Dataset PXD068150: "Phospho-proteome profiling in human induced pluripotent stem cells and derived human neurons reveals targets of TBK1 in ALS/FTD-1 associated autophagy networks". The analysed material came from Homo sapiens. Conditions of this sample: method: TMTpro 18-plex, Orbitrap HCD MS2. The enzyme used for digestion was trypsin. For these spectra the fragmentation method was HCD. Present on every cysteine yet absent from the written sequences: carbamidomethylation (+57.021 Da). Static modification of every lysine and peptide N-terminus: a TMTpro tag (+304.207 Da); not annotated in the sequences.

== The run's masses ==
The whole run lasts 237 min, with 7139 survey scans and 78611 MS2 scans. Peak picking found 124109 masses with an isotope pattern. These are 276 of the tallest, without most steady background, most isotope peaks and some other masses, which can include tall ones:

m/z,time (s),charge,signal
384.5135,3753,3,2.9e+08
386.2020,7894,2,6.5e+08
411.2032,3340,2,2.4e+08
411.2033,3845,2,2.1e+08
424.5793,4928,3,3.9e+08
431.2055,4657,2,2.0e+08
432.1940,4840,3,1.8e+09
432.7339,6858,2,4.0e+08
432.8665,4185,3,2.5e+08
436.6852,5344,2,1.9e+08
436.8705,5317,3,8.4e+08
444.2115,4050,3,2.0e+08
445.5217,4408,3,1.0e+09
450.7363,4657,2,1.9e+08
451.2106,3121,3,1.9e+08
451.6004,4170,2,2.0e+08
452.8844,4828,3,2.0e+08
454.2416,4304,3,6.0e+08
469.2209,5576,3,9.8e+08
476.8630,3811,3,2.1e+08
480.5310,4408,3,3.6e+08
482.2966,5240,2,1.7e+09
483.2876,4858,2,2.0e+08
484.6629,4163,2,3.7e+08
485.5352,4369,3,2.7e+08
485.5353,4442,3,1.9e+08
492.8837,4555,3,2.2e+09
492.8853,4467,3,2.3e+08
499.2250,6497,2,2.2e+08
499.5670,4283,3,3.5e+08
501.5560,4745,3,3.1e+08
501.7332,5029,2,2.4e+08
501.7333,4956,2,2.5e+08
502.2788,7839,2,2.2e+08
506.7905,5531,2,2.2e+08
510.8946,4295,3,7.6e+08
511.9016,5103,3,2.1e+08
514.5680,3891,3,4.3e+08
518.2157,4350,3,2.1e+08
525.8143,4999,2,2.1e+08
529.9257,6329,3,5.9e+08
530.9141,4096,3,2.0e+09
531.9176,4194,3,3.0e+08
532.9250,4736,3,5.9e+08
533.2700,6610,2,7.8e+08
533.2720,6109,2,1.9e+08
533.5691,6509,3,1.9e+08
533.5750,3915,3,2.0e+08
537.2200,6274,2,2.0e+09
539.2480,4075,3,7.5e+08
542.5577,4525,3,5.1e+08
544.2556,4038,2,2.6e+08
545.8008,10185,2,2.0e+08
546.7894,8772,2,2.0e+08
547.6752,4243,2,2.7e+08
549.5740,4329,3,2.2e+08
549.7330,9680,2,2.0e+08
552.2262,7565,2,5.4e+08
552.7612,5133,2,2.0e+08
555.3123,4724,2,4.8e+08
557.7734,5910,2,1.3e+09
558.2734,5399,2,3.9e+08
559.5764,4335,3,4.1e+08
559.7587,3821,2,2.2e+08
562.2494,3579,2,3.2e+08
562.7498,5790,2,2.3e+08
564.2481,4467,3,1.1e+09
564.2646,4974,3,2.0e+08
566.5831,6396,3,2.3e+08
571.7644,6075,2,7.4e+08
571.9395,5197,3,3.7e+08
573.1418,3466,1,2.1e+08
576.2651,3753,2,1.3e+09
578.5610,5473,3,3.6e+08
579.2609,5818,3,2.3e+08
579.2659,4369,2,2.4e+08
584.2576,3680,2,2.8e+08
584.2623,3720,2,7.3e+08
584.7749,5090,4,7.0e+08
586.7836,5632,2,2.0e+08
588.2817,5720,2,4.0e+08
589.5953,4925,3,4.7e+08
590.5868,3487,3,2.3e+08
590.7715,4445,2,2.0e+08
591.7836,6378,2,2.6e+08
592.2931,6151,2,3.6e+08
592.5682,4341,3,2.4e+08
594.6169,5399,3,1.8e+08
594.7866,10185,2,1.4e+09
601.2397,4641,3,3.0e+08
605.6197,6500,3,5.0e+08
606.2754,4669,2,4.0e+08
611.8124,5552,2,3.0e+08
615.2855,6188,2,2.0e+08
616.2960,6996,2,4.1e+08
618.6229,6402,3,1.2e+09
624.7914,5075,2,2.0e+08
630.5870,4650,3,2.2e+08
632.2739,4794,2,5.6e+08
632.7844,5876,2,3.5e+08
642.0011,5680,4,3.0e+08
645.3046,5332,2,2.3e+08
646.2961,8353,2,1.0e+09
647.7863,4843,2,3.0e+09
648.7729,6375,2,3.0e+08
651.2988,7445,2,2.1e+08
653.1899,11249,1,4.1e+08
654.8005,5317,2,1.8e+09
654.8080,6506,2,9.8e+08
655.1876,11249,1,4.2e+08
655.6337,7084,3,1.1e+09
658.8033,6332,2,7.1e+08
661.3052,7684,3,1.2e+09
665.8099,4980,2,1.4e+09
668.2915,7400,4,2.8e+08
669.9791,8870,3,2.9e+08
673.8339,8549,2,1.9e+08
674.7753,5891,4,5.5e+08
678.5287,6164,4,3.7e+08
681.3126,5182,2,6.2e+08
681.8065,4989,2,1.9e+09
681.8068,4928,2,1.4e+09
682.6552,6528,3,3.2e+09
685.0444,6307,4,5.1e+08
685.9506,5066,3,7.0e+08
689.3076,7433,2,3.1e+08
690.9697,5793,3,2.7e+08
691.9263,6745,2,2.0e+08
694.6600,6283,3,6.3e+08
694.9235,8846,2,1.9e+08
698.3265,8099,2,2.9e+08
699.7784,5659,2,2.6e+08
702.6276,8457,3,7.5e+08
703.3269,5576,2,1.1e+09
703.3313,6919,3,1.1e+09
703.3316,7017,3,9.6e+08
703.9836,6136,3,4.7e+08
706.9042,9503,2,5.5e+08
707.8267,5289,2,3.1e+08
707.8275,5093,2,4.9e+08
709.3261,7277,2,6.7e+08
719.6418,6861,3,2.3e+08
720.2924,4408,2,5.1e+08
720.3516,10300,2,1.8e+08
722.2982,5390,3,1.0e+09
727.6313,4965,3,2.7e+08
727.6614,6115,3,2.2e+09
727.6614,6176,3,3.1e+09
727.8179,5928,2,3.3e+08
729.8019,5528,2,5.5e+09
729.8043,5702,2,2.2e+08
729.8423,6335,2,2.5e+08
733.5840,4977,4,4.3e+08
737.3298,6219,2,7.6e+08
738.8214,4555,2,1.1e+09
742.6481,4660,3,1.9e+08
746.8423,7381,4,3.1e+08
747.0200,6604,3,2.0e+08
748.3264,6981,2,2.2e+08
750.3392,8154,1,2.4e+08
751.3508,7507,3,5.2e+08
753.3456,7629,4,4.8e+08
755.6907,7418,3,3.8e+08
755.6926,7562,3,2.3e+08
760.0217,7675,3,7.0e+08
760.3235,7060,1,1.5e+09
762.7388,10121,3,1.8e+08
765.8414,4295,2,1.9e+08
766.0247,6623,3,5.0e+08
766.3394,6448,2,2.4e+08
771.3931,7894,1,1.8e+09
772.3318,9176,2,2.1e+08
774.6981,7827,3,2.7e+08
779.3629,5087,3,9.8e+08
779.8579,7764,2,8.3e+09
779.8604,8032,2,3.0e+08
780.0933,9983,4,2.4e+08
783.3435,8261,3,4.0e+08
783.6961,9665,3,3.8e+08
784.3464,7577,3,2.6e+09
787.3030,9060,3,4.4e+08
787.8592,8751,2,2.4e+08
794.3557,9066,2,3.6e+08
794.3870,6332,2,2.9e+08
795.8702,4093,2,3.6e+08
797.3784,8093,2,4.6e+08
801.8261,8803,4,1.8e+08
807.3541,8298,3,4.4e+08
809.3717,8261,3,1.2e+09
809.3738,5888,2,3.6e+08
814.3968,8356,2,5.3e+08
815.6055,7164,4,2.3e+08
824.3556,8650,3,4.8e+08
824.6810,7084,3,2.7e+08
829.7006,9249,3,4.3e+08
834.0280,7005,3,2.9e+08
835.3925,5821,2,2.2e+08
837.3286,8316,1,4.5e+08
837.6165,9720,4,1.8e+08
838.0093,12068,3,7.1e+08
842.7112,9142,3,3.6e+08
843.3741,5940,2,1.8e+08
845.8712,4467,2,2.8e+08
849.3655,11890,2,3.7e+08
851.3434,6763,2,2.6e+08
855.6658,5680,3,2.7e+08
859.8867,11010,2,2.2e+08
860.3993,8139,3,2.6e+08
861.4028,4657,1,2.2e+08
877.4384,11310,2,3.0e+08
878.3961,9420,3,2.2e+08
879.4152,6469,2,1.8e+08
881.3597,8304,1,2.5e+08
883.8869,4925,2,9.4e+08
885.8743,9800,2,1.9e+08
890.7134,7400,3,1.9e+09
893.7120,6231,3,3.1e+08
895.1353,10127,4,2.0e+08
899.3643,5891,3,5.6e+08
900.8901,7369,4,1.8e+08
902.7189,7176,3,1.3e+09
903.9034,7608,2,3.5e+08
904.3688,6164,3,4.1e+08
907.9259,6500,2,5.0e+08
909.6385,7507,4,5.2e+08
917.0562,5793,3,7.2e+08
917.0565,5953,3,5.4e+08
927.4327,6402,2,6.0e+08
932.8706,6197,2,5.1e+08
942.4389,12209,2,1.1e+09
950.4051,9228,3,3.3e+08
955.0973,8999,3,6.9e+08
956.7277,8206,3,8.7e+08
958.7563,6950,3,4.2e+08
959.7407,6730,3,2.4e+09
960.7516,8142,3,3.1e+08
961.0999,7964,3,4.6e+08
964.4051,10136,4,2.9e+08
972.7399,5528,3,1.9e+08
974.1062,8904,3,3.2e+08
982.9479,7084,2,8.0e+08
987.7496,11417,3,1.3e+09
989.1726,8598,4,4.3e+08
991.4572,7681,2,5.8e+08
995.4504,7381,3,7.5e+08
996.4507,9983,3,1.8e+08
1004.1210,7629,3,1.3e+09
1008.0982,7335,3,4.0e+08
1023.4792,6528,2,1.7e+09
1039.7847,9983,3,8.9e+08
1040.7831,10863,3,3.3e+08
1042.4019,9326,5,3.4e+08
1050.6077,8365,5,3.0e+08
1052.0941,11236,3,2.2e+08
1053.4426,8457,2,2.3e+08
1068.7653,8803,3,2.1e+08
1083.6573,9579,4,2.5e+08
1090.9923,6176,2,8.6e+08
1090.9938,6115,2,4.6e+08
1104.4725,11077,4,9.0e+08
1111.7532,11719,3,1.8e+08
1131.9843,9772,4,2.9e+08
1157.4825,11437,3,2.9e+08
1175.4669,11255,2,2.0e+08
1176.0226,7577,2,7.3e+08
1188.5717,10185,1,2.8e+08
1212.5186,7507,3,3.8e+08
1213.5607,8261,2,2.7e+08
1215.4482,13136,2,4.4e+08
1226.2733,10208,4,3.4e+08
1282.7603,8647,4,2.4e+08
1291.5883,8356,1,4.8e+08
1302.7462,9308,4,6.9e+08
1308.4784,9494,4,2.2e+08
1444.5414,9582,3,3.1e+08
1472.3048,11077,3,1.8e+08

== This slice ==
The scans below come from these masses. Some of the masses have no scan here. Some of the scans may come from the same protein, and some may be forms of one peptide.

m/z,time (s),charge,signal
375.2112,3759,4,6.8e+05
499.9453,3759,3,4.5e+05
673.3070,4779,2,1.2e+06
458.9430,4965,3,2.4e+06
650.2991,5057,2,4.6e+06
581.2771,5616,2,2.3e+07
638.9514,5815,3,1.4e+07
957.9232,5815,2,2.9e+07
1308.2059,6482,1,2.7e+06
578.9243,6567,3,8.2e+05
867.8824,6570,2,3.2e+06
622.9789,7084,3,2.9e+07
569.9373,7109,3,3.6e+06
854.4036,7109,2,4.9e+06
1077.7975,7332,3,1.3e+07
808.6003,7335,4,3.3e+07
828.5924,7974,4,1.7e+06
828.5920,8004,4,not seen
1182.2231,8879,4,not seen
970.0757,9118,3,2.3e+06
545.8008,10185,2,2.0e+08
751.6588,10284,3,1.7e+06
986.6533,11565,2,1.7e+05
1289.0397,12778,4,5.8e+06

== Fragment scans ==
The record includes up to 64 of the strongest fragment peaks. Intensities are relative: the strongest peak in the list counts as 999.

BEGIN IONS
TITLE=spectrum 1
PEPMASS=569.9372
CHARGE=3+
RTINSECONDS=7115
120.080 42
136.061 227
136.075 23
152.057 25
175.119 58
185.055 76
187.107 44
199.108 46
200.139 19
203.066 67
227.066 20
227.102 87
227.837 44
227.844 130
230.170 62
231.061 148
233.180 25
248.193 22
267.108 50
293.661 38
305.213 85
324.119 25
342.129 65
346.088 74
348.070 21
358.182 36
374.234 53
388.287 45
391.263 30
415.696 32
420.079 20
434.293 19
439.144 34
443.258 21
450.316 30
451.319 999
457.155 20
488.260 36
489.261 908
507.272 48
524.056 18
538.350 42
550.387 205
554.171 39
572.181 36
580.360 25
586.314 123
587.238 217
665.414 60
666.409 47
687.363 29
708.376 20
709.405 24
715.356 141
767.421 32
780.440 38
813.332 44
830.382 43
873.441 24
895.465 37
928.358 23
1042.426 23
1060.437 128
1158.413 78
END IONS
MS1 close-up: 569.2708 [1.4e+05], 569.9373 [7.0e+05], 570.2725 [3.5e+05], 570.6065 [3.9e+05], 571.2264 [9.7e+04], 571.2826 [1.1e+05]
ID: S(+79.97)DPEDDDVK
Probability: 99%
Peak annotations:
451.319,y(1) +K
550.387,y(2) +V
665.414,y(3) +D
780.440,y(4) +D
895.465,y(5) +D
587.238,b(2) +S(+79.97)D
813.332,b(4) +PE
928.358,b(5) +D
1158.413,b(7) +DD
434.293,y(1)-NH3
489.261,b(2)-H3PO4
586.314,b(3)-H3PO4
715.356,b(4)-H3PO4
830.382,b(5)-H3PO4
1060.437,b(7)-H3PO4
199.108,internal PE-CO
203.066,internal DD-CO
227.102,internal PE
231.061,internal DD
324.119,internal DPE-H2O
342.129,internal DPE
346.088,internal DDD
457.155,internal DPED
572.181,internal PEDDD
305.213,cleaved tag

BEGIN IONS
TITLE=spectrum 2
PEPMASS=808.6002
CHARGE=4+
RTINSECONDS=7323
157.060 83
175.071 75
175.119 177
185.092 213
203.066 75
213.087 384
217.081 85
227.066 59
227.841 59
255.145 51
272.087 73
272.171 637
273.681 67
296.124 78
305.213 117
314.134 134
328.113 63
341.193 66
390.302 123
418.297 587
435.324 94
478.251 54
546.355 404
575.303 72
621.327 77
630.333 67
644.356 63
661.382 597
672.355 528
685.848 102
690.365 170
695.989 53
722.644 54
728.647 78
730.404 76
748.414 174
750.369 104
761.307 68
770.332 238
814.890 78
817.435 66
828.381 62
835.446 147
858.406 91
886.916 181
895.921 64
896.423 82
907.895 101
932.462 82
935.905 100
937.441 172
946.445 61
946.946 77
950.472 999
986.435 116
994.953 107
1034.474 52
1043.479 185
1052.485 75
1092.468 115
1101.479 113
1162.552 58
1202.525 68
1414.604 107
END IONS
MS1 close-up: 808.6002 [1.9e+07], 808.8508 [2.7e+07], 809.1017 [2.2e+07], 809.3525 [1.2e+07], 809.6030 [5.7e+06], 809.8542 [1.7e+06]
ID: LQDSSDPDTGSEEEGSSRLS(+79.97)PPHS(+79.97)PR
Probability: 40%
Lower-ranked matches: LQDSSDPDTGS(+79.97)EEEGSSRLSPPHS(+79.97)PR, 30%; LQDSSDPDT(+79.97)GSEEEGSSRLSPPHS(+79.97)PR, 20%
Localization is not certain.
Peak annotations under the best match:
175.119,y(1) +R
272.171,y(2) +P
770.332,y(6)
761.307,y(20)(3+)
418.297,b(1) +L
546.355,b(2) +Q
661.382,b(3) +D
748.414,b(4) +S
835.446,b(5) +S
950.472,b(6) +D
1162.552,b(8) +PD
255.145,y(2)-NH3
341.193,y(3)-H3PO4
478.251,y(4)-H3PO4
575.303,y(5)-H3PO4
672.355,y(6)-H3PO4
935.905,y(17)-H3PO4(2+)
986.435,y(18)-H3PO4(2+)
1092.468,y(20)-H3PO4(2+)
644.356,b(3)-NH3
730.404,b(4)-H2O
817.435,b(5)-H2O
932.462,b(6)-H2O
390.302,a(1)
157.060,internal SS-H2O
175.071,internal SS
185.092,internal DP-CO
203.066,internal DS
213.087,internal DP
217.081,internal DT
296.124,internal PDT-H2O
314.134,internal PDT
328.113,internal DPD
305.213,cleaved tag

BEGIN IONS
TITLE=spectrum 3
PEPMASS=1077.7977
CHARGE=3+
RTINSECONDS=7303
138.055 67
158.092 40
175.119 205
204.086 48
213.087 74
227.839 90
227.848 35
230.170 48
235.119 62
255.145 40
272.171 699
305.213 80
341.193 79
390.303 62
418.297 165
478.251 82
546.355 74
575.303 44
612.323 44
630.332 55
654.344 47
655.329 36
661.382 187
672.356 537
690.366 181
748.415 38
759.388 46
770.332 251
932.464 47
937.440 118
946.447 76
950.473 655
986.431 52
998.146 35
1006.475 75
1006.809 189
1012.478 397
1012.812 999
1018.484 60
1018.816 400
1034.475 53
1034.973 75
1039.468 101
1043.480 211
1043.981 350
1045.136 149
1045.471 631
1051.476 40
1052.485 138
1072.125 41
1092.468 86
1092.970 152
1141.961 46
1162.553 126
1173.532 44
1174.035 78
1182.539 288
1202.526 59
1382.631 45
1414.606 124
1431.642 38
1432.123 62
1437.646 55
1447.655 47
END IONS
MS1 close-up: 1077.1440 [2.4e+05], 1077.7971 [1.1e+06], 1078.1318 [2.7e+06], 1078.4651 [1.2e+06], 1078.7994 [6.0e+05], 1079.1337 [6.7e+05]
ID: LQDSSDPDTGS(+79.97)EEEGSSRLSPPHS(+79.97)PR
Probability: 50%
Lower-ranked matches: LQDSSDPDT(+79.97)GSEEEGSSRLSPPHS(+79.97)PR, 30%; LQDSSDPDTGSEEEGSSRLS(+79.97)PPHS(+79.97)PR, 5%; LQDSSDPDTGSEEEGSS(+79.97)RLSPPHS(+79.97)PR, 5%
Localization is not certain.
Peak annotations under the best match:
175.119,y(1) +R
272.171,y(2) +P
770.332,y(6)
418.297,b(1) +L
546.355,b(2) +Q
661.382,b(3) +D
748.415,b(4) +S
950.473,b(6) +SD
1162.553,b(8) +PD
158.092,y(1)-NH3
255.145,y(2)-NH3
341.193,y(3)-H3PO4
478.251,y(4)-H3PO4
575.303,y(5)-H3PO4
672.356,y(6)-H3PO4
759.388,y(7)-H3PO4
630.332,y(12)-H3PO4(2+)
986.431,y(18)-H3PO4(2+)
1092.468,y(20)-H3PO4(2+)
932.464,b(6)-H2O
1182.539,b(20)-H3PO4(2+)
390.303,a(1)
1045.136,precursor-H3PO4(3+)
1072.125,precursor-NH3(3+)
213.087,internal DP
235.119,internal PH
305.213,cleaved tag
1092.970,y(20)-H3PO4(2+) 13C

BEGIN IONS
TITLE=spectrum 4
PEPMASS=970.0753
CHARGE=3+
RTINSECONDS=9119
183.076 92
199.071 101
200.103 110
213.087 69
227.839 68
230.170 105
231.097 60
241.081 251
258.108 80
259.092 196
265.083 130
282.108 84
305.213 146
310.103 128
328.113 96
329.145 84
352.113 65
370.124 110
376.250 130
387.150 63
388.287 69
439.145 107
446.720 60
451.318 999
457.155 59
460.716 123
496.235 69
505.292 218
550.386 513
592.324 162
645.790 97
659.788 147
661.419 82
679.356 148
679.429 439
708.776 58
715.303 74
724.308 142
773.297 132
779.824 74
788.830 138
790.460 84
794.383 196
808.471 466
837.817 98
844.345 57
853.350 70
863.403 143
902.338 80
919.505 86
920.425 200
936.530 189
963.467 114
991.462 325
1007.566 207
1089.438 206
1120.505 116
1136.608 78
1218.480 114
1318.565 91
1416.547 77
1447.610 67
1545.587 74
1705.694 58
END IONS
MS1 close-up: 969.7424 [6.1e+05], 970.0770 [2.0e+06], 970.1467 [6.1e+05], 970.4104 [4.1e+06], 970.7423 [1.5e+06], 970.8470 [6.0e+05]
ID: AESSDS(+79.97)GAES(+79.97)EEEEAQEEVK
Probability: 99%
Peak annotations:
451.318,y(1) +K
550.386,y(2) +V
679.429,y(3) +E
808.471,y(4) +E
936.530,y(5) +Q
1007.566,y(6) +A
1136.608,y(7) +E
376.250,b(1) +A
505.292,b(2) +E
592.324,b(3) +S
679.356,b(4) +S
794.383,b(5) +D
1089.438,b(8) +S(+79.97)GA
1218.480,b(9) +E
661.419,y(3)-H2O
790.460,y(4)-H2O
919.505,y(5)-NH3
863.403,b(6)-H3PO4
920.425,b(7)-H3PO4
991.462,b(8)-H3PO4
1120.505,b(9)-H3PO4
1416.547,b(11)-H3PO4
1545.587,b(12)-H3PO4
200.103,internal AQ
231.097,internal EE-CO
241.081,internal EE-H2O
258.108,internal QE
259.092,internal EE
329.145,internal EAQ
387.150,internal QEE
305.213,cleaved tag

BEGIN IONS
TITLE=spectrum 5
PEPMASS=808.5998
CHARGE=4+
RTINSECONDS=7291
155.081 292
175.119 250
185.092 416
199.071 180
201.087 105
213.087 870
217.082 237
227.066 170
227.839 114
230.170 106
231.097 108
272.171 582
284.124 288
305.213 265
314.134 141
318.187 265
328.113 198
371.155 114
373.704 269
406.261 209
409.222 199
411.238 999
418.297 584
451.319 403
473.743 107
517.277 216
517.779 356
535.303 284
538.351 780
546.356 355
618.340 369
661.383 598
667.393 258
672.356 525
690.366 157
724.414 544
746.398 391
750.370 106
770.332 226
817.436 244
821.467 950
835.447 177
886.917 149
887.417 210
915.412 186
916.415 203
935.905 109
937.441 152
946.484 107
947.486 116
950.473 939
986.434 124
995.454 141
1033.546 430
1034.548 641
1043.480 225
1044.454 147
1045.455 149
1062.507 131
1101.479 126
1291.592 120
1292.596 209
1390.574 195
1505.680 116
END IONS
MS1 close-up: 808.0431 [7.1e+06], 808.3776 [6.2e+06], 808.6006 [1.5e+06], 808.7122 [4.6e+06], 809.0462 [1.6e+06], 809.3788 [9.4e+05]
ID: LQDSSDPDTGSEEEGSSRLS(+79.97)PPHS(+79.97)PR
Probability: 60%
Lower-ranked matches: LQDSSDPDTGSEEEGSS(+79.97)RLSPPHS(+79.97)PR, 10%; LQDSSDPDTGS(+79.97)EEEGSSRLSPPHS(+79.97)PR, 5%; LQDSSDPDTGSEEEGS(+79.97)SRLSPPHS(+79.97)PR, 5%
Localization is not certain.
Peak annotations under the best match:
175.119,y(1) +R
272.171,y(2) +P
770.332,y(6)
418.297,b(1) +L
546.356,b(2) +Q
661.383,b(3) +D
835.447,b(5) +SS
950.473,b(6) +D
672.356,y(6)-H3PO4
935.905,y(17)-H3PO4(2+)
986.434,y(18)-H3PO4(2+)
817.436,b(5)-H2O
314.134,internal PDT
328.113,internal DPD
371.155,internal PDTG
305.213,cleaved tag

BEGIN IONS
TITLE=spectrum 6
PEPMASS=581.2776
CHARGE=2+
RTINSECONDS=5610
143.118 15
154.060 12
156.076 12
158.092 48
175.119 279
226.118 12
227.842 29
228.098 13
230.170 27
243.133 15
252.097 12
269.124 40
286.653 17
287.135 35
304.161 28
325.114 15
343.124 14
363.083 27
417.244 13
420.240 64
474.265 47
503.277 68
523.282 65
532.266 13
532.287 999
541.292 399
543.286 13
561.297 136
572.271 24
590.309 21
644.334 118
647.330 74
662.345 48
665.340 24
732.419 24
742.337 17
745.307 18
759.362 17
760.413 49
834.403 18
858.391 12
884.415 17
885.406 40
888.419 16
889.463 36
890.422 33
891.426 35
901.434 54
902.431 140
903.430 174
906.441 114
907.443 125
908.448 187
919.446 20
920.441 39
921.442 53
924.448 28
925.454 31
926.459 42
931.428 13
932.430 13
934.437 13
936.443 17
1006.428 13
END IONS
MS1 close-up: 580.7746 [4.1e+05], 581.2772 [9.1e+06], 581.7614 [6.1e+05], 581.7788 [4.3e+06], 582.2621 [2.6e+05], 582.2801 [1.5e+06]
ID: DT(+79.97)SGLER
Probability: 95%
Peak annotations:
175.119,y(1) +R
304.161,y(2) +E
417.244,y(3) +L
474.265,y(4) +G
561.297,y(5) +S
420.240,b(1) +D
745.307,b(4) +T(+79.97)SG
858.391,b(5) +L
158.092,y(1)-NH3
287.135,y(2)-NH3
543.286,y(5)-H2O
644.334,y(6)-H3PO4
503.277,b(2)-H3PO4
590.309,b(3)-H3PO4
647.330,b(4)-H3PO4
760.413,b(5)-H3PO4
889.463,b(6)-H3PO4
532.287,precursor-H3PO4(2+)
572.271,precursor-H2O(2+)
243.133,internal LE

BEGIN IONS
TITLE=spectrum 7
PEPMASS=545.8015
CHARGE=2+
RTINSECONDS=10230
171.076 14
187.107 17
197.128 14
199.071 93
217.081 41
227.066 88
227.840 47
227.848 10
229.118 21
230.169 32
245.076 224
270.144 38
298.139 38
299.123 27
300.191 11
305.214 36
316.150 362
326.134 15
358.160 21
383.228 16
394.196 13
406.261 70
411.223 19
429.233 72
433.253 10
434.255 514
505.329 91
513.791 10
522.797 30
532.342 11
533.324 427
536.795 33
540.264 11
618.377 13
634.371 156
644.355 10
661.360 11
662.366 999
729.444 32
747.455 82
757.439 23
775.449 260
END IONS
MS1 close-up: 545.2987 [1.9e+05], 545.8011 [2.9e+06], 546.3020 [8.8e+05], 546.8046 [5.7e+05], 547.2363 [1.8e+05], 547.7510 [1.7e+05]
ID: unidentified

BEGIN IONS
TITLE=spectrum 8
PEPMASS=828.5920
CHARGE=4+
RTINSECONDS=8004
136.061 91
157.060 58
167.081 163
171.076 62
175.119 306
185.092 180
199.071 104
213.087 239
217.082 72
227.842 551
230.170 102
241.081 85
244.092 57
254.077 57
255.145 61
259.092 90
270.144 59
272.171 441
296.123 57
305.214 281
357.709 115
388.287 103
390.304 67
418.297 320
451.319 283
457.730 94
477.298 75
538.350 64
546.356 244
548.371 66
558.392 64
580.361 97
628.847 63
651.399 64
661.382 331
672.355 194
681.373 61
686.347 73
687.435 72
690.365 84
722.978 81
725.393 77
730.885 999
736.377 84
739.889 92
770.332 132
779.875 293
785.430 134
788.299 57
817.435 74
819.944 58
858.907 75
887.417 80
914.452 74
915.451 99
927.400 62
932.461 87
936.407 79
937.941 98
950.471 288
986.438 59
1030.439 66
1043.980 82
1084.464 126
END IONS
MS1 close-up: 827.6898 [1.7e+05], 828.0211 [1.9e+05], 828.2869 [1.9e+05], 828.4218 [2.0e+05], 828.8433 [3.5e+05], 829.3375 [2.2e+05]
ID: LQDS(+79.97)SDPDTGSEEEGSSRLS(+79.97)PPHS(+79.97)PR
Probability: 15%
Lower-ranked matches: LQDSS(+79.97)DPDTGSEEEGSSRLS(+79.97)PPHS(+79.97)PR, 15%; LQDSSDPDTGSEEEGSS(+79.97)RLS(+79.97)PPHS(+79.97)PR, 10%; LQDSSDPDTGSEEEGS(+79.97)SRLS(+79.97)PPHS(+79.97)PR, 10%
Localization is not certain.
Peak annotations under the best match:
175.119,y(1) +R
272.171,y(2) +P
770.332,y(6)
418.297,b(1) +L
546.356,b(2) +Q
661.382,b(3) +D
1030.439,b(6) +S(+79.97)SD
255.145,y(2)-NH3
672.355,y(6)-H3PO4
986.438,y(18)-H3PO4(2+)
817.435,b(5)-H3PO4
932.461,b(6)-H3PO4
390.304,a(1)
305.214,cleaved tag

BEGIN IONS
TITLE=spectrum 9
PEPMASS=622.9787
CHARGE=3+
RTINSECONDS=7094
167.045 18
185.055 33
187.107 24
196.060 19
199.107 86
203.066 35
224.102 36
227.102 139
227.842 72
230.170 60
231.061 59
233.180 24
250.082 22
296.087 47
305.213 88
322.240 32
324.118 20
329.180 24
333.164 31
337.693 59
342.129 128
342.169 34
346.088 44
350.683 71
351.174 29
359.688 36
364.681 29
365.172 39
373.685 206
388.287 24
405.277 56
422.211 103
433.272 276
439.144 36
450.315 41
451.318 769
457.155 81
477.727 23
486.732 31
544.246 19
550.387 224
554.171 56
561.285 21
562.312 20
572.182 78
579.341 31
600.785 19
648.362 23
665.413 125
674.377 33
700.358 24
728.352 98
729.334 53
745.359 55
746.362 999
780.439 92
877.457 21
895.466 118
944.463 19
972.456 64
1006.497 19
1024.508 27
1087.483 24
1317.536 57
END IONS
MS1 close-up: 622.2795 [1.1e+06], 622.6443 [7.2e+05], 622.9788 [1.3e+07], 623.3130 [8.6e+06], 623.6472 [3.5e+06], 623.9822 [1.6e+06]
Relative to scan 1, this peptide measures about 159.12 Da heavier. Shared peaks include scan 1's y(1), y(2), y(3), y(4) and y(5). Shifted by that mass: that scan's b(2) to 746.362 (b(4) here), b(4) to 972.456 (b(6) here), b(5) to 1087.483 (b(7) here), b(7) to 1317.536 (b(9) here).
ID: QES(-18.01)DPEDDDVK
Probability: 80%
Lower-ranked matches: QESD(-18.01)PEDDDVK, 5%
Localization is not certain.
Peak annotations under the best match:
451.318,y(1) +K
550.387,y(2) +V
665.413,y(3) +D
780.439,y(4) +D
895.466,y(5) +D
1024.508,y(6) +E
561.285,y(7)(2+) +P
433.272,b(1) +Q
562.312,b(2) +E
746.362,b(4) +S(-18.01)D
972.456,b(6) +PE
1087.483,b(7) +D
1317.536,b(9) +DD
877.457,y(5)-H2O
1006.497,y(6)-H2O
728.352,b(4)-H2O
729.334,b(4)-NH3
405.277,a(1)
944.463,a(6)
167.045,internal S(-18.01)D-H2O
185.055,internal S(-18.01)D
199.107,internal PE-CO
203.066,internal DD-CO
227.102,internal PE
231.061,internal DD
324.118,internal DPE-H2O
342.129,internal DPE
346.088,internal DDD
457.155,internal DPED
572.182,internal PEDDD
305.213,cleaved tag

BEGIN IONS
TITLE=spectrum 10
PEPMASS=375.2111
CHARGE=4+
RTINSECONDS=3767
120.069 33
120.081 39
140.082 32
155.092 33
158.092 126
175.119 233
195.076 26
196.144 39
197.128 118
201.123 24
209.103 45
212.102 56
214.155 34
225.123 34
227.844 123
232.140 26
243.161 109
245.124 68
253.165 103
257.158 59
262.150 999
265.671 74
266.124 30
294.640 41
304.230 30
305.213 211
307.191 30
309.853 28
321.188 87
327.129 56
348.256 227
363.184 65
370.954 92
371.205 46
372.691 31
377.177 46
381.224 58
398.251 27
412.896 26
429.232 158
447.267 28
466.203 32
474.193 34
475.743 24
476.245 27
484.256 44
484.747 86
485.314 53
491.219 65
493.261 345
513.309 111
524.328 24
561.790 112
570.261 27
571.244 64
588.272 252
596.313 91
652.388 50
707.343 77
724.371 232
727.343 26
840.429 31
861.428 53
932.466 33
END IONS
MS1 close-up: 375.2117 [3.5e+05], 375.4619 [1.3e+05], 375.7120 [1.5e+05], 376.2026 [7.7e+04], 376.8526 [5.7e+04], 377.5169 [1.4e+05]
ID: AHQLRPNDSR
Probability: 99%
Peak annotations:
175.119,y(1) +R
262.150,y(2) +S
377.177,y(3) +D
491.219,y(4) +N
588.272,y(5) +P
294.640,y(5)(2+)
372.691,y(6)(2+) +R
429.232,y(7)(2+) +L
493.261,y(8)(2+) +Q
561.790,y(9)(2+) +H
513.309,b(2) +AH
257.158,b(2)(2+)
321.188,b(3)(2+) +Q
412.896,b(8)(3+)
158.092,y(1)-NH3
245.124,y(2)-NH3
474.193,y(4)-NH3
570.261,y(5)-H2O
571.244,y(5)-NH3
727.343,y(6)-NH3
840.429,y(7)-NH3
484.256,y(8)-H2O(2+)
484.747,y(8)-NH3(2+)
447.267,b(5)-NH3(2+)
348.256,a(1)
485.314,a(2)
370.954,precursor-NH3(4+)
212.102,internal PN
266.124,internal HQ
327.129,internal PND
398.251,internal QLR
305.213,cleaved tag
371.205,precursor-NH3(4+) 13C

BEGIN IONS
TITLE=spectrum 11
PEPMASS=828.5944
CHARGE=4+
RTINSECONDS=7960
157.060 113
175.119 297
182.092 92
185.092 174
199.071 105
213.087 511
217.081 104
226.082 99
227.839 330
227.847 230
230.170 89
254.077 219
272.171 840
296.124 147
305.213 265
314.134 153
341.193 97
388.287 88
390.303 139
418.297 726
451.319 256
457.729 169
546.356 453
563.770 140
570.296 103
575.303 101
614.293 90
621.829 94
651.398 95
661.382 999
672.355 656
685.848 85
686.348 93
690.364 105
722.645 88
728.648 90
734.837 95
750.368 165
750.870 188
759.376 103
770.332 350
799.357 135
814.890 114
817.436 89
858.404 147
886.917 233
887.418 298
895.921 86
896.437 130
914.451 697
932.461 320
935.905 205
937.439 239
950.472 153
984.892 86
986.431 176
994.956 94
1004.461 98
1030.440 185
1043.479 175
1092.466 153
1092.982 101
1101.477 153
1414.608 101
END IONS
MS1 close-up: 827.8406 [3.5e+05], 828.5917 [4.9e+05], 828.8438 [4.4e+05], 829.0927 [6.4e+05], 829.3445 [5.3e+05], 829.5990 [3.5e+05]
ID: LQDS(+79.97)SDPDTGSEEEGSSRLS(+79.97)PPHS(+79.97)PR
Probability: 20%
Lower-ranked matches: LQDS(+79.97)SDPDTGSEEEGSS(+79.97)RLSPPHS(+79.97)PR, 20%; LQDSS(+79.97)DPDTGSEEEGSSRLS(+79.97)PPHS(+79.97)PR, 20%; LQDSS(+79.97)DPDTGSEEEGSS(+79.97)RLSPPHS(+79.97)PR, 15%
Localization is not certain.
Peak annotations under the best match:
175.119,y(1) +R
272.171,y(2) +P
770.332,y(6)
984.892,y(17)(2+)
418.297,b(1) +L
546.356,b(2) +Q
661.382,b(3) +D
1030.440,b(6) +S(+79.97)SD
341.193,y(3)-H3PO4
575.303,y(5)-H3PO4
672.355,y(6)-H3PO4
734.837,y(13)-H3PO4(2+)
799.357,y(14)-H3PO4(2+)
935.905,y(17)-H3PO4(2+)
986.431,y(18)-H3PO4(2+)
1092.466,y(20)-H3PO4(2+)
817.436,b(5)-H3PO4
932.461,b(6)-H3PO4
390.303,a(1)
185.092,internal DP-CO
199.071,internal DT-H2O
213.087,internal DP
217.081,internal DT
296.124,internal PDT-H2O
314.134,internal PDT
305.213,cleaved tag

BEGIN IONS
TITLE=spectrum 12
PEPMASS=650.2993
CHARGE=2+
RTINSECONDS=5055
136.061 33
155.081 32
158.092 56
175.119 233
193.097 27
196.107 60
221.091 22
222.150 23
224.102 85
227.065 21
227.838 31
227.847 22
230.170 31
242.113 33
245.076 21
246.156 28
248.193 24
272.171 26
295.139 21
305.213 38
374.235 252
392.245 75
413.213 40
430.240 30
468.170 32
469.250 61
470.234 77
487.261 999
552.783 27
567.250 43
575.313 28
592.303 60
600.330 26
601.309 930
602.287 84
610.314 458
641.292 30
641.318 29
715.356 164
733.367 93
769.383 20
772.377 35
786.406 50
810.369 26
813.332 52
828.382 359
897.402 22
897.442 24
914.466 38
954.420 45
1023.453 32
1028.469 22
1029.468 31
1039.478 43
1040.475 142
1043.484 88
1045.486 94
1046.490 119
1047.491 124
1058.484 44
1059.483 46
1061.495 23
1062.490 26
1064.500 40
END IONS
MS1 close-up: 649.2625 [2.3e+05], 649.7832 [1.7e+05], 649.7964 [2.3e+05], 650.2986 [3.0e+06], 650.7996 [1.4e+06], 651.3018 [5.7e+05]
ID: S(+79.97)PEDGPSAR
Probability: 99%
Peak annotations:
175.119,y(1) +R
246.156,y(2) +A
430.240,y(4) +PS
487.261,y(5) +G
602.287,y(6) +D
828.382,y(8) +PE
813.332,b(4)
158.092,y(1)-NH3
413.213,y(4)-NH3
469.250,y(5)-H2O
470.234,y(5)-NH3
810.369,y(8)-H2O
600.330,b(3)-H3PO4
715.356,b(4)-H3PO4
772.377,b(5)-H3PO4
601.309,precursor-H3PO4(2+)
641.292,precursor-H2O(2+)
155.081,internal GP
224.102,internal GPS-H2O
227.065,internal ED-H2O
242.113,internal GPS
245.076,internal ED
305.213,cleaved tag

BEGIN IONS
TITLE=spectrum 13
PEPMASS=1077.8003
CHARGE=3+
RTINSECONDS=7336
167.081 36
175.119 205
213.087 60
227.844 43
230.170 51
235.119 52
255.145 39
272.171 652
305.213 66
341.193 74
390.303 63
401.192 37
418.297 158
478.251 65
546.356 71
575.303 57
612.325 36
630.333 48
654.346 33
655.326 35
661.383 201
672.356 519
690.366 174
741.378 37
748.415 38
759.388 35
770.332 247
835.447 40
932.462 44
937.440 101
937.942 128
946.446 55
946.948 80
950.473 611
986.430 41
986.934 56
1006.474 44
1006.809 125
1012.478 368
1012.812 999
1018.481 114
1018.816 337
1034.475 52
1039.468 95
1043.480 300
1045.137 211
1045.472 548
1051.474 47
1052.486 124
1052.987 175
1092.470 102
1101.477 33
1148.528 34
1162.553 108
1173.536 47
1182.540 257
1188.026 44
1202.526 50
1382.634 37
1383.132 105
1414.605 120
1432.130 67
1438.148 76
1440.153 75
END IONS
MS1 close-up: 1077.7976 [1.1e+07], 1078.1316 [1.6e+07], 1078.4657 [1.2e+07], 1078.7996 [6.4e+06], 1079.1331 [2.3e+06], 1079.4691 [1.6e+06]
ID: LQDSSDPDTGS(+79.97)EEEGSSRLSPPHS(+79.97)PR
Probability: 40%
Lower-ranked matches: LQDSSDPDT(+79.97)GSEEEGSSRLSPPHS(+79.97)PR, 35%; LQDSSDPDTGSEEEGSSRLS(+79.97)PPHS(+79.97)PR, 10%; LQDSSDPDTGSEEEGSS(+79.97)RLSPPHS(+79.97)PR, 5%
Localization is not certain.
Peak annotations under the best match:
175.119,y(1) +R
272.171,y(2) +P
770.332,y(6)
418.297,b(1) +L
546.356,b(2) +Q
661.383,b(3) +D
748.415,b(4) +S
835.447,b(5) +S
950.473,b(6) +D
1162.553,b(8) +PD
255.145,y(2)-NH3
341.193,y(3)-H3PO4
478.251,y(4)-H3PO4
575.303,y(5)-H3PO4
672.356,y(6)-H3PO4
759.388,y(7)-H3PO4
630.333,y(12)-H3PO4(2+)
986.430,y(18)-H3PO4(2+)
1092.470,y(20)-H3PO4(2+)
932.462,b(6)-H2O
1182.540,b(20)-H3PO4(2+)
390.303,a(1)
1045.137,precursor-H3PO4(3+)
213.087,internal DP
235.119,internal PH
305.213,cleaved tag
986.934,y(18)-H3PO4(2+) 13C
1045.472,precursor-H3PO4(3+) 13C

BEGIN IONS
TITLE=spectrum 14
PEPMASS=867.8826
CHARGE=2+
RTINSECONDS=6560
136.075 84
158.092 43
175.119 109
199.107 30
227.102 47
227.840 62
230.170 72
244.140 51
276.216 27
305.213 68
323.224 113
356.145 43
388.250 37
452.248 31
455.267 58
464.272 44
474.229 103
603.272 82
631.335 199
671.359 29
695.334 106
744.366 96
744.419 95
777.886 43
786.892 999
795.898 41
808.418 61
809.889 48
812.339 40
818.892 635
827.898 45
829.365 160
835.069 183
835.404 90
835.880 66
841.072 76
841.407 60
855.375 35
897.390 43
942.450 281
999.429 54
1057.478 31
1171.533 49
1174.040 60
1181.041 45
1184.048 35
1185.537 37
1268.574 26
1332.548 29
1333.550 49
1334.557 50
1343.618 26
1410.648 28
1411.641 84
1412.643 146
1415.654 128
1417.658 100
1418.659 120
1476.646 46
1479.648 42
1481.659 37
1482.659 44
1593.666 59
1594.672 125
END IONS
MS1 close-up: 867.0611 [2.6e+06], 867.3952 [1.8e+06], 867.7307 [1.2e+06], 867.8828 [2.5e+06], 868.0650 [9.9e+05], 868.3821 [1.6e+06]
ID: M(+15.99)QDIPEETES(+79.97)R
Probability: 95%
Peak annotations:
175.119,y(1) +R
452.248,b(1) +M(+15.99)
695.334,b(3) +QD
808.418,b(4) +I
158.092,y(1)-NH3
244.140,y(2)-H3PO4
474.229,y(4)-H3PO4
603.272,y(5)-H3PO4
829.365,y(7)-H3PO4
942.450,y(8)-H3PO4
1057.478,y(9)-H3PO4
1185.537,y(10)-H3PO4
631.335,b(3)-CH4SO
744.419,b(4)-CH4SO
818.892,precursor-H3PO4(2+)
835.880,precursor-CH4SO(2+)
356.145,internal PEE
305.213,cleaved tag

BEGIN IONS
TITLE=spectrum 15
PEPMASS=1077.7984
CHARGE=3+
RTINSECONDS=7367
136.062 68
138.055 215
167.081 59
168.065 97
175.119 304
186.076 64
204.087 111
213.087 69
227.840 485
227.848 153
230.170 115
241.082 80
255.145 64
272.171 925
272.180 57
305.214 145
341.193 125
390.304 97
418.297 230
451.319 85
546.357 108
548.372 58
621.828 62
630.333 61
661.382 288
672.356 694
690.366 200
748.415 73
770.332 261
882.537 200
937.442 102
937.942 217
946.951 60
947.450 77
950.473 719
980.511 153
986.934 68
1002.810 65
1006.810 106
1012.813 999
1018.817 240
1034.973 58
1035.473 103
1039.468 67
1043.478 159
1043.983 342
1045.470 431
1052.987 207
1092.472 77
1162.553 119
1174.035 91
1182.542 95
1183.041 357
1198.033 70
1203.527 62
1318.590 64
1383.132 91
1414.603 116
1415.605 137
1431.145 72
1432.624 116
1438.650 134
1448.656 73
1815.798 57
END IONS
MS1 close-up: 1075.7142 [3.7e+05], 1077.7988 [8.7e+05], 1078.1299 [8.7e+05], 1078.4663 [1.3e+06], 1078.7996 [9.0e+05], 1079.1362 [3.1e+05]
ID: LQDSSDPDTGSEEEGSSRLS(+79.97)PPHS(+79.97)PR
Probability: 50%
Lower-ranked matches: LQDSSDPDTGS(+79.97)EEEGSSRLSPPHS(+79.97)PR, 20%; LQDSSDPDT(+79.97)GSEEEGSSRLSPPHS(+79.97)PR, 15%
Localization is not certain.
Peak annotations under the best match:
175.119,y(1) +R
272.171,y(2) +P
770.332,y(6)
418.297,b(1) +L
546.357,b(2) +Q
661.382,b(3) +D
748.415,b(4) +S
950.473,b(6) +SD
1162.553,b(8) +PD
255.145,y(2)-NH3
341.193,y(3)-H3PO4
672.356,y(6)-H3PO4
1092.472,y(20)-H3PO4(2+)
1182.542,b(20)-H3PO4(2+)
390.304,a(1)
305.214,cleaved tag

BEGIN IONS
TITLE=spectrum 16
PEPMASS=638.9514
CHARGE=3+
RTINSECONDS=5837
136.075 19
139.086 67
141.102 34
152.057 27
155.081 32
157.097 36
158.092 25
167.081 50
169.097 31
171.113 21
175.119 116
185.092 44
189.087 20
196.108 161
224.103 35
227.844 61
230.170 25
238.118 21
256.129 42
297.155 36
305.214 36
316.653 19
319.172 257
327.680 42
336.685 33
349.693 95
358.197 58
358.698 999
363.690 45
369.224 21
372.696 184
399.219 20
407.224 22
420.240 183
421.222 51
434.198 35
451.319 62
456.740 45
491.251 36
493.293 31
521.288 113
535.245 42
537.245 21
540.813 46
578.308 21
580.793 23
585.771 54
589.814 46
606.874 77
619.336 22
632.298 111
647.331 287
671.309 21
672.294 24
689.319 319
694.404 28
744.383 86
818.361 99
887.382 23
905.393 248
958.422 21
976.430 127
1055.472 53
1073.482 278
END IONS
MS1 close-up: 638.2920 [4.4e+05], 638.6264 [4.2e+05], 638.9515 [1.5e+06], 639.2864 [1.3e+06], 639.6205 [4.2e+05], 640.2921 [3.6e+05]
ID: DTGS(+79.97)PPASEGPTDGSR
Probability: 99%
Peak annotations:
175.119,y(1) +R
319.172,y(3) +GS
434.198,y(4) +D
535.245,y(5) +T
632.298,y(6) +P
316.653,y(6)(2+)
689.319,y(7) +G
818.361,y(8) +E
905.393,y(9) +S
976.430,y(10) +A
1073.482,y(11) +P
537.245,y(11)(2+)
585.771,y(12)(2+) +P
420.240,b(1) +D
521.288,b(2) +T
578.308,b(3) +G
158.092,y(1)-NH3
671.309,y(7)-H2O
672.294,y(7)-NH3
887.382,y(9)-H2O
958.422,y(10)-H2O
1055.472,y(11)-H2O
647.331,b(4)-H3PO4
744.383,b(5)-H3PO4
493.293,a(2)
141.102,internal PA-CO
155.081,internal GP
169.097,internal PA
238.118,internal PAS-H2O
256.129,internal PAS
305.214,cleaved tag

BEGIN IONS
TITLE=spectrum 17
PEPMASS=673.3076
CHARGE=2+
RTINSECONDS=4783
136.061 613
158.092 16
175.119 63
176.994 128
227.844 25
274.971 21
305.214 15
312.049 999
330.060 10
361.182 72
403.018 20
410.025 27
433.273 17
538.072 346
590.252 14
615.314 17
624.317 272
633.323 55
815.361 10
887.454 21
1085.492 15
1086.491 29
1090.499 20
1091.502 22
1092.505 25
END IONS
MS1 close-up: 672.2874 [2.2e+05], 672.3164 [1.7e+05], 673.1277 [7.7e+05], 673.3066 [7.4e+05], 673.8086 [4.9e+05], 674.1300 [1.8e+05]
ID: QVGS(+79.97)GGDGER
Probability: 85%
Peak annotations:
175.119,y(1) +R
361.182,y(3) +GE
590.252,y(6) +GGD
433.273,b(1) +Q
158.092,y(1)-NH3
815.361,y(9)-H3PO4
887.454,b(7)-H3PO4
624.317,precursor-H3PO4(2+)
305.214,cleaved tag

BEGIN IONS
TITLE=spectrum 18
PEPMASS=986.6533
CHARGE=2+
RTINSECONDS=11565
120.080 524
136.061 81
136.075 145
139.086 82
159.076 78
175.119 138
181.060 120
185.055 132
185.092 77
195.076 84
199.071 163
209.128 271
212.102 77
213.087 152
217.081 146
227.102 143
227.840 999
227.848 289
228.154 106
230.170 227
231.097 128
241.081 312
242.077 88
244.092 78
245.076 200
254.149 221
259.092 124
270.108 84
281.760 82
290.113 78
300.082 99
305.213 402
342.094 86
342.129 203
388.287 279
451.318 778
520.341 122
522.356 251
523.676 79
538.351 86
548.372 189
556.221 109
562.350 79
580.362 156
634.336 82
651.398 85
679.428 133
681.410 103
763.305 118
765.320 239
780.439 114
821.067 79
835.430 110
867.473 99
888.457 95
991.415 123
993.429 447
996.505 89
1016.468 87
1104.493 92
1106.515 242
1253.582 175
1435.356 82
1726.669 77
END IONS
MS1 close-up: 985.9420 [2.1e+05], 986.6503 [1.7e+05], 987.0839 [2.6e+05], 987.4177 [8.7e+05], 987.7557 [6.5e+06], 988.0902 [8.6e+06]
ID: unknown

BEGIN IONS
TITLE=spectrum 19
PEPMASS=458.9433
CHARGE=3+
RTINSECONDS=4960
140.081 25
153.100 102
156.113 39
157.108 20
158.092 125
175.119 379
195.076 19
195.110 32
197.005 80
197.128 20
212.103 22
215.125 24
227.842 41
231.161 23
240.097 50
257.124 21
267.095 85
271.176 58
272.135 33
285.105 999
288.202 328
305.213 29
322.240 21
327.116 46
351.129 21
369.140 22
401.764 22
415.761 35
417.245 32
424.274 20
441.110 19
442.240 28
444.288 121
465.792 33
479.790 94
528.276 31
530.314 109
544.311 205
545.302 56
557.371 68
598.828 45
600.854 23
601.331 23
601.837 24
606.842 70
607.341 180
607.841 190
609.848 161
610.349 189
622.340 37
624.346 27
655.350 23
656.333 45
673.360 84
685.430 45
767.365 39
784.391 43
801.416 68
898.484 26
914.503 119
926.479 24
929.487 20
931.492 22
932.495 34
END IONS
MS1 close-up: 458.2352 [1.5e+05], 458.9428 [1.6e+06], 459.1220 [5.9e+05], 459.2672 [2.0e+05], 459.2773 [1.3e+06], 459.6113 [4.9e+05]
ID: RLQQQELR
Probability: 99%
Peak annotations:
175.119,y(1) +R
288.202,y(2) +L
417.245,y(3) +E
545.302,y(4) +Q
673.360,y(5) +Q
801.416,y(6) +Q
914.503,y(7) +L
231.161,b(1)(2+) +R
415.761,b(4)(2+) +LQQ
479.790,b(5)(2+) +Q
544.311,b(6)(2+) +E
600.854,b(7)(2+) +L
157.108,y(1)-H2O
158.092,y(1)-NH3
271.176,y(2)-NH3
528.276,y(4)-NH3
655.350,y(5)-H2O
656.333,y(5)-NH3
784.391,y(6)-NH3
557.371,b(2)-NH3
685.430,b(3)-NH3
305.213,cleaved tag

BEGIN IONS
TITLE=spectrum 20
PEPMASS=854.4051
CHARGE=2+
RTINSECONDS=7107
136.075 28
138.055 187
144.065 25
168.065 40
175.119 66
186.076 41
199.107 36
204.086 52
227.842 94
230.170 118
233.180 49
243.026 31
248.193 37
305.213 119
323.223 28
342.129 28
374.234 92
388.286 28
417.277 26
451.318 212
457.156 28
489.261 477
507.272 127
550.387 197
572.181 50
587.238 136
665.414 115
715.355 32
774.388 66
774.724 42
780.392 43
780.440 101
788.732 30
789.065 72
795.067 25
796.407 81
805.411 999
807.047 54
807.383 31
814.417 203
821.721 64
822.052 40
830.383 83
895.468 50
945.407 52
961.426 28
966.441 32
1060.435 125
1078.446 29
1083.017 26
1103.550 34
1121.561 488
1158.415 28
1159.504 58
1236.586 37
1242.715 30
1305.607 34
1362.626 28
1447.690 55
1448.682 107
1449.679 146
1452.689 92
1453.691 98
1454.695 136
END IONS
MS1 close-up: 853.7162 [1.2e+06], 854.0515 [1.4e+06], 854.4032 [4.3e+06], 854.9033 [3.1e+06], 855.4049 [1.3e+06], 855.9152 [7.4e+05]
Same neutral mass as scan 1, at another charge and at about the same time. Shared peaks include scan 1's b(2), b(7), y(1), y(2), y(3), y(4) and y(5).
ID: S(+79.97)DPEDDDVK
Probability: 99%
Peak annotations:
451.318,y(1) +K
550.387,y(2) +V
665.414,y(3) +D
780.440,y(4) +D
895.468,y(5) +D
1121.561,y(7) +PE
1236.586,y(8) +D
587.238,b(2) +S(+79.97)D
1158.415,b(7)
1103.550,y(7)-H2O
489.261,b(2)-H3PO4
715.355,b(4)-H3PO4
830.383,b(5)-H3PO4
945.407,b(6)-H3PO4
1060.435,b(7)-H3PO4
1159.504,b(8)-H3PO4
805.411,precursor-H3PO4(2+)
342.129,internal DPE
457.156,internal DPED
572.181,internal PEDDD
305.213,cleaved tag

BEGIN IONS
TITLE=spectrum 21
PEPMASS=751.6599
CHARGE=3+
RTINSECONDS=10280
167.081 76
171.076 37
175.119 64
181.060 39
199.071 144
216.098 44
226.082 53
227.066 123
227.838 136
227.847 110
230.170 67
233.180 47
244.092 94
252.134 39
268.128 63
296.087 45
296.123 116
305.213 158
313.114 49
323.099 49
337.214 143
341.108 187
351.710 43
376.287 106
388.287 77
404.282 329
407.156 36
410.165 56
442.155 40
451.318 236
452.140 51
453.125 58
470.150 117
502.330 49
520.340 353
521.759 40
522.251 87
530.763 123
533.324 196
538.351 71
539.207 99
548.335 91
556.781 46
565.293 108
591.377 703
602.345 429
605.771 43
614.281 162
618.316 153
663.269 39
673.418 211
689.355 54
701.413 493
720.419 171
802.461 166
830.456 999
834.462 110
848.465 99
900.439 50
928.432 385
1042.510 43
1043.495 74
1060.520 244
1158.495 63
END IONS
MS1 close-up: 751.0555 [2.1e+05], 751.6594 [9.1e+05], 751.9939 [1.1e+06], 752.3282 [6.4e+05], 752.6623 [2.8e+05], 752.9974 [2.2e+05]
ID: VES(+79.97)VEPS(+79.97)ENEAS(+79.97)K
Probability: 99%
Peak annotations:
451.318,y(1) +K
618.316,y(2) +S(+79.97)
689.355,y(3) +A
663.269,y(8)(2+)
404.282,b(1) +V
533.324,b(2) +E
928.432,b(5) +S(+79.97)VE
520.340,y(2)-H3PO4
591.377,y(3)-H3PO4
720.419,y(4)-H3PO4
834.462,y(5)-H3PO4
614.281,y(8)-H3PO4(2+)
602.345,b(3)-H3PO4
701.413,b(4)-H3PO4
830.456,b(5)-H3PO4
376.287,a(1)
900.439,a(5)
216.098,internal EN-CO
226.082,internal EN-H2O
244.092,internal EN
305.213,cleaved tag

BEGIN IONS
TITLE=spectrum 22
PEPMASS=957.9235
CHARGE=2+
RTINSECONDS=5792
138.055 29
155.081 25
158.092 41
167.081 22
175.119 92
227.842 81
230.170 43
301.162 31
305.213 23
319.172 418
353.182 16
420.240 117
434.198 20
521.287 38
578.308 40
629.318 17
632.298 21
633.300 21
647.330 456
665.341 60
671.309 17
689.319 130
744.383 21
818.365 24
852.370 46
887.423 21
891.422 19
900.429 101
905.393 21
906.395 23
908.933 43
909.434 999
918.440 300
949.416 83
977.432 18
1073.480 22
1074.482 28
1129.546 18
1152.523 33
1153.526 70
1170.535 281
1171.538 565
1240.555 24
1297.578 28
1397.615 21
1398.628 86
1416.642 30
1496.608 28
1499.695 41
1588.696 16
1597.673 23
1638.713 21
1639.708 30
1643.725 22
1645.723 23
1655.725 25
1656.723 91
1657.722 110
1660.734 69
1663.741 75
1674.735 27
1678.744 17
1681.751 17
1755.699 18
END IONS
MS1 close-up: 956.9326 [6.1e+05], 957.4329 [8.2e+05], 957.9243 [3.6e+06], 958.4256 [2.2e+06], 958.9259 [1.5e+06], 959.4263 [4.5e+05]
Same neutral mass as scan 16, at another charge. Recurring here: that scan's y(1), y(3), y(4), y(6), y(7), y(8), y(9) and y(11).
ID: DTGS(+79.97)PPASEGPTDGSR
Probability: 99%
Peak annotations:
175.119,y(1) +R
319.172,y(3) +GS
434.198,y(4) +D
632.298,y(6) +PT
689.319,y(7) +G
818.365,y(8) +E
905.393,y(9) +S
1073.480,y(11) +PA
1170.535,y(12) +P
420.240,b(1) +D
521.287,b(2) +T
578.308,b(3) +G
158.092,y(1)-NH3
301.162,y(3)-H2O
671.309,y(7)-H2O
1152.523,y(12)-H2O
1397.615,y(15)-H3PO4
647.330,b(4)-H3PO4
744.383,b(5)-H3PO4
908.933,precursor-H3PO4(2+)
949.416,precursor-NH3(2+)
353.182,internal PPAS
305.213,cleaved tag
906.395,y(9) 13C
1074.482,y(11) 13C

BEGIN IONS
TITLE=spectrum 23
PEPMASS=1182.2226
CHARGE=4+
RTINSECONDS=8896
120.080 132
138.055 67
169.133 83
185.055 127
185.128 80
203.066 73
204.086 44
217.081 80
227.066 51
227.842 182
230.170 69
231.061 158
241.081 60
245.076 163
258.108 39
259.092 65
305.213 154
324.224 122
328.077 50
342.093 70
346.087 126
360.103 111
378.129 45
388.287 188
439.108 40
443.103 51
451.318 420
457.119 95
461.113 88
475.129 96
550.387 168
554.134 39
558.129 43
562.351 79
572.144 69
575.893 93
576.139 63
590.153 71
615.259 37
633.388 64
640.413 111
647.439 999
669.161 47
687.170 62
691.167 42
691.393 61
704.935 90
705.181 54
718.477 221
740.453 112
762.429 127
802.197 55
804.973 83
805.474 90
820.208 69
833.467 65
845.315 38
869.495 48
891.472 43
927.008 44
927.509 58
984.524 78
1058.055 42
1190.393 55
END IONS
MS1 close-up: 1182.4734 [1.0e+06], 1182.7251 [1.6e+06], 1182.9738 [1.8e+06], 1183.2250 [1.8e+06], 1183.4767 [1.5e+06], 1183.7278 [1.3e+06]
ID: unassigned

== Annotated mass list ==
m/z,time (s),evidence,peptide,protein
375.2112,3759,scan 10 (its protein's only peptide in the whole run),AHQLRPNDSR,CDC23 (rests on one peptide)
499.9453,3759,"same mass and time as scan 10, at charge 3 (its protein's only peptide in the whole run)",AHQLRPNDSR,CDC23 (rests on one peptide)
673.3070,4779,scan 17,QVGS(+79.97)GGDGER,ACBD5
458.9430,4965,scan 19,RLQQQELR,KIF2A
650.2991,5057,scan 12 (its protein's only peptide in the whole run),S(+79.97)PEDGPSAR,ASAP3 (rests on one peptide)
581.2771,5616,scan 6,DT(+79.97)SGLER,PNN
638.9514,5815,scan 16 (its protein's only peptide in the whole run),DTGS(+79.97)PPASEGPTDGSR,ITFG2 (rests on one peptide)
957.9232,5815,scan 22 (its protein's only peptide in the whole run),DTGS(+79.97)PPASEGPTDGSR,ITFG2 (rests on one peptide)
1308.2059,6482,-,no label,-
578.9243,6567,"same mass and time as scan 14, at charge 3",M(+15.99)QDIPEETES(+79.97)R,ARHGEF2
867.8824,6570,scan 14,M(+15.99)QDIPEETES(+79.97)R,ARHGEF2
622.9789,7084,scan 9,QES(-18.01)DPEDDDVK (site uncertain),PNN
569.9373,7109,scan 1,S(+79.97)DPEDDDVK,PNN
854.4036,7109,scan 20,S(+79.97)DPEDDDVK,PNN
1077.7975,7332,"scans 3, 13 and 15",LQDSSDPDTGSEEEGSSRLS(+79.97)PPHS(+79.97)PR (site uncertain),ARHGEF2
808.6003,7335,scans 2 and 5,LQDSSDPDTGSEEEGSSRLS(+79.97)PPHS(+79.97)PR (site uncertain),ARHGEF2
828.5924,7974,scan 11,LQDS(+79.97)SDPDTGSEEEGSSRLS(+79.97)PPHS(+79.97)PR (only a guess),"ARHGEF2, if the peptide is right"
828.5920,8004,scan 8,LQDS(+79.97)SDPDTGSEEEGSSRLS(+79.97)PPHS(+79.97)PR (only a guess),"ARHGEF2, if the peptide is right"
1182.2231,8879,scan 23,no label,-
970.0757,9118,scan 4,AESSDS(+79.97)GAES(+79.97)EEEEAQEEVK,ACBD5
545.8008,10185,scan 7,no label,-
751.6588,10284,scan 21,VES(+79.97)VEPS(+79.97)ENEAS(+79.97)K,PNN
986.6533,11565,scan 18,no label,-
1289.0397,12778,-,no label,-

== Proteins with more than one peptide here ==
- Scans 1, 6, 9, 20 and 21: 4 peptides of Pinin (PNN, Q9H307). These scans cover residues 98-108, 411-423 and 656-662 of its 717 residues.
- Scans 2, 3, 5, 13, 14 and 15: 2 peptides of Rho guanine nucleotide exchange factor 2 (ARHGEF2, Q92974). These scans cover residues 937-962 and 967-977 of its 986 residues. Scans 8 and 11 may belong here too.
- Scans 4 and 17: 2 peptides of Acyl-CoA-binding domain-containing protein 5 (ACBD5, Q5T8D3). These scans cover residues 191-210 and 425-434 of its 534 residues.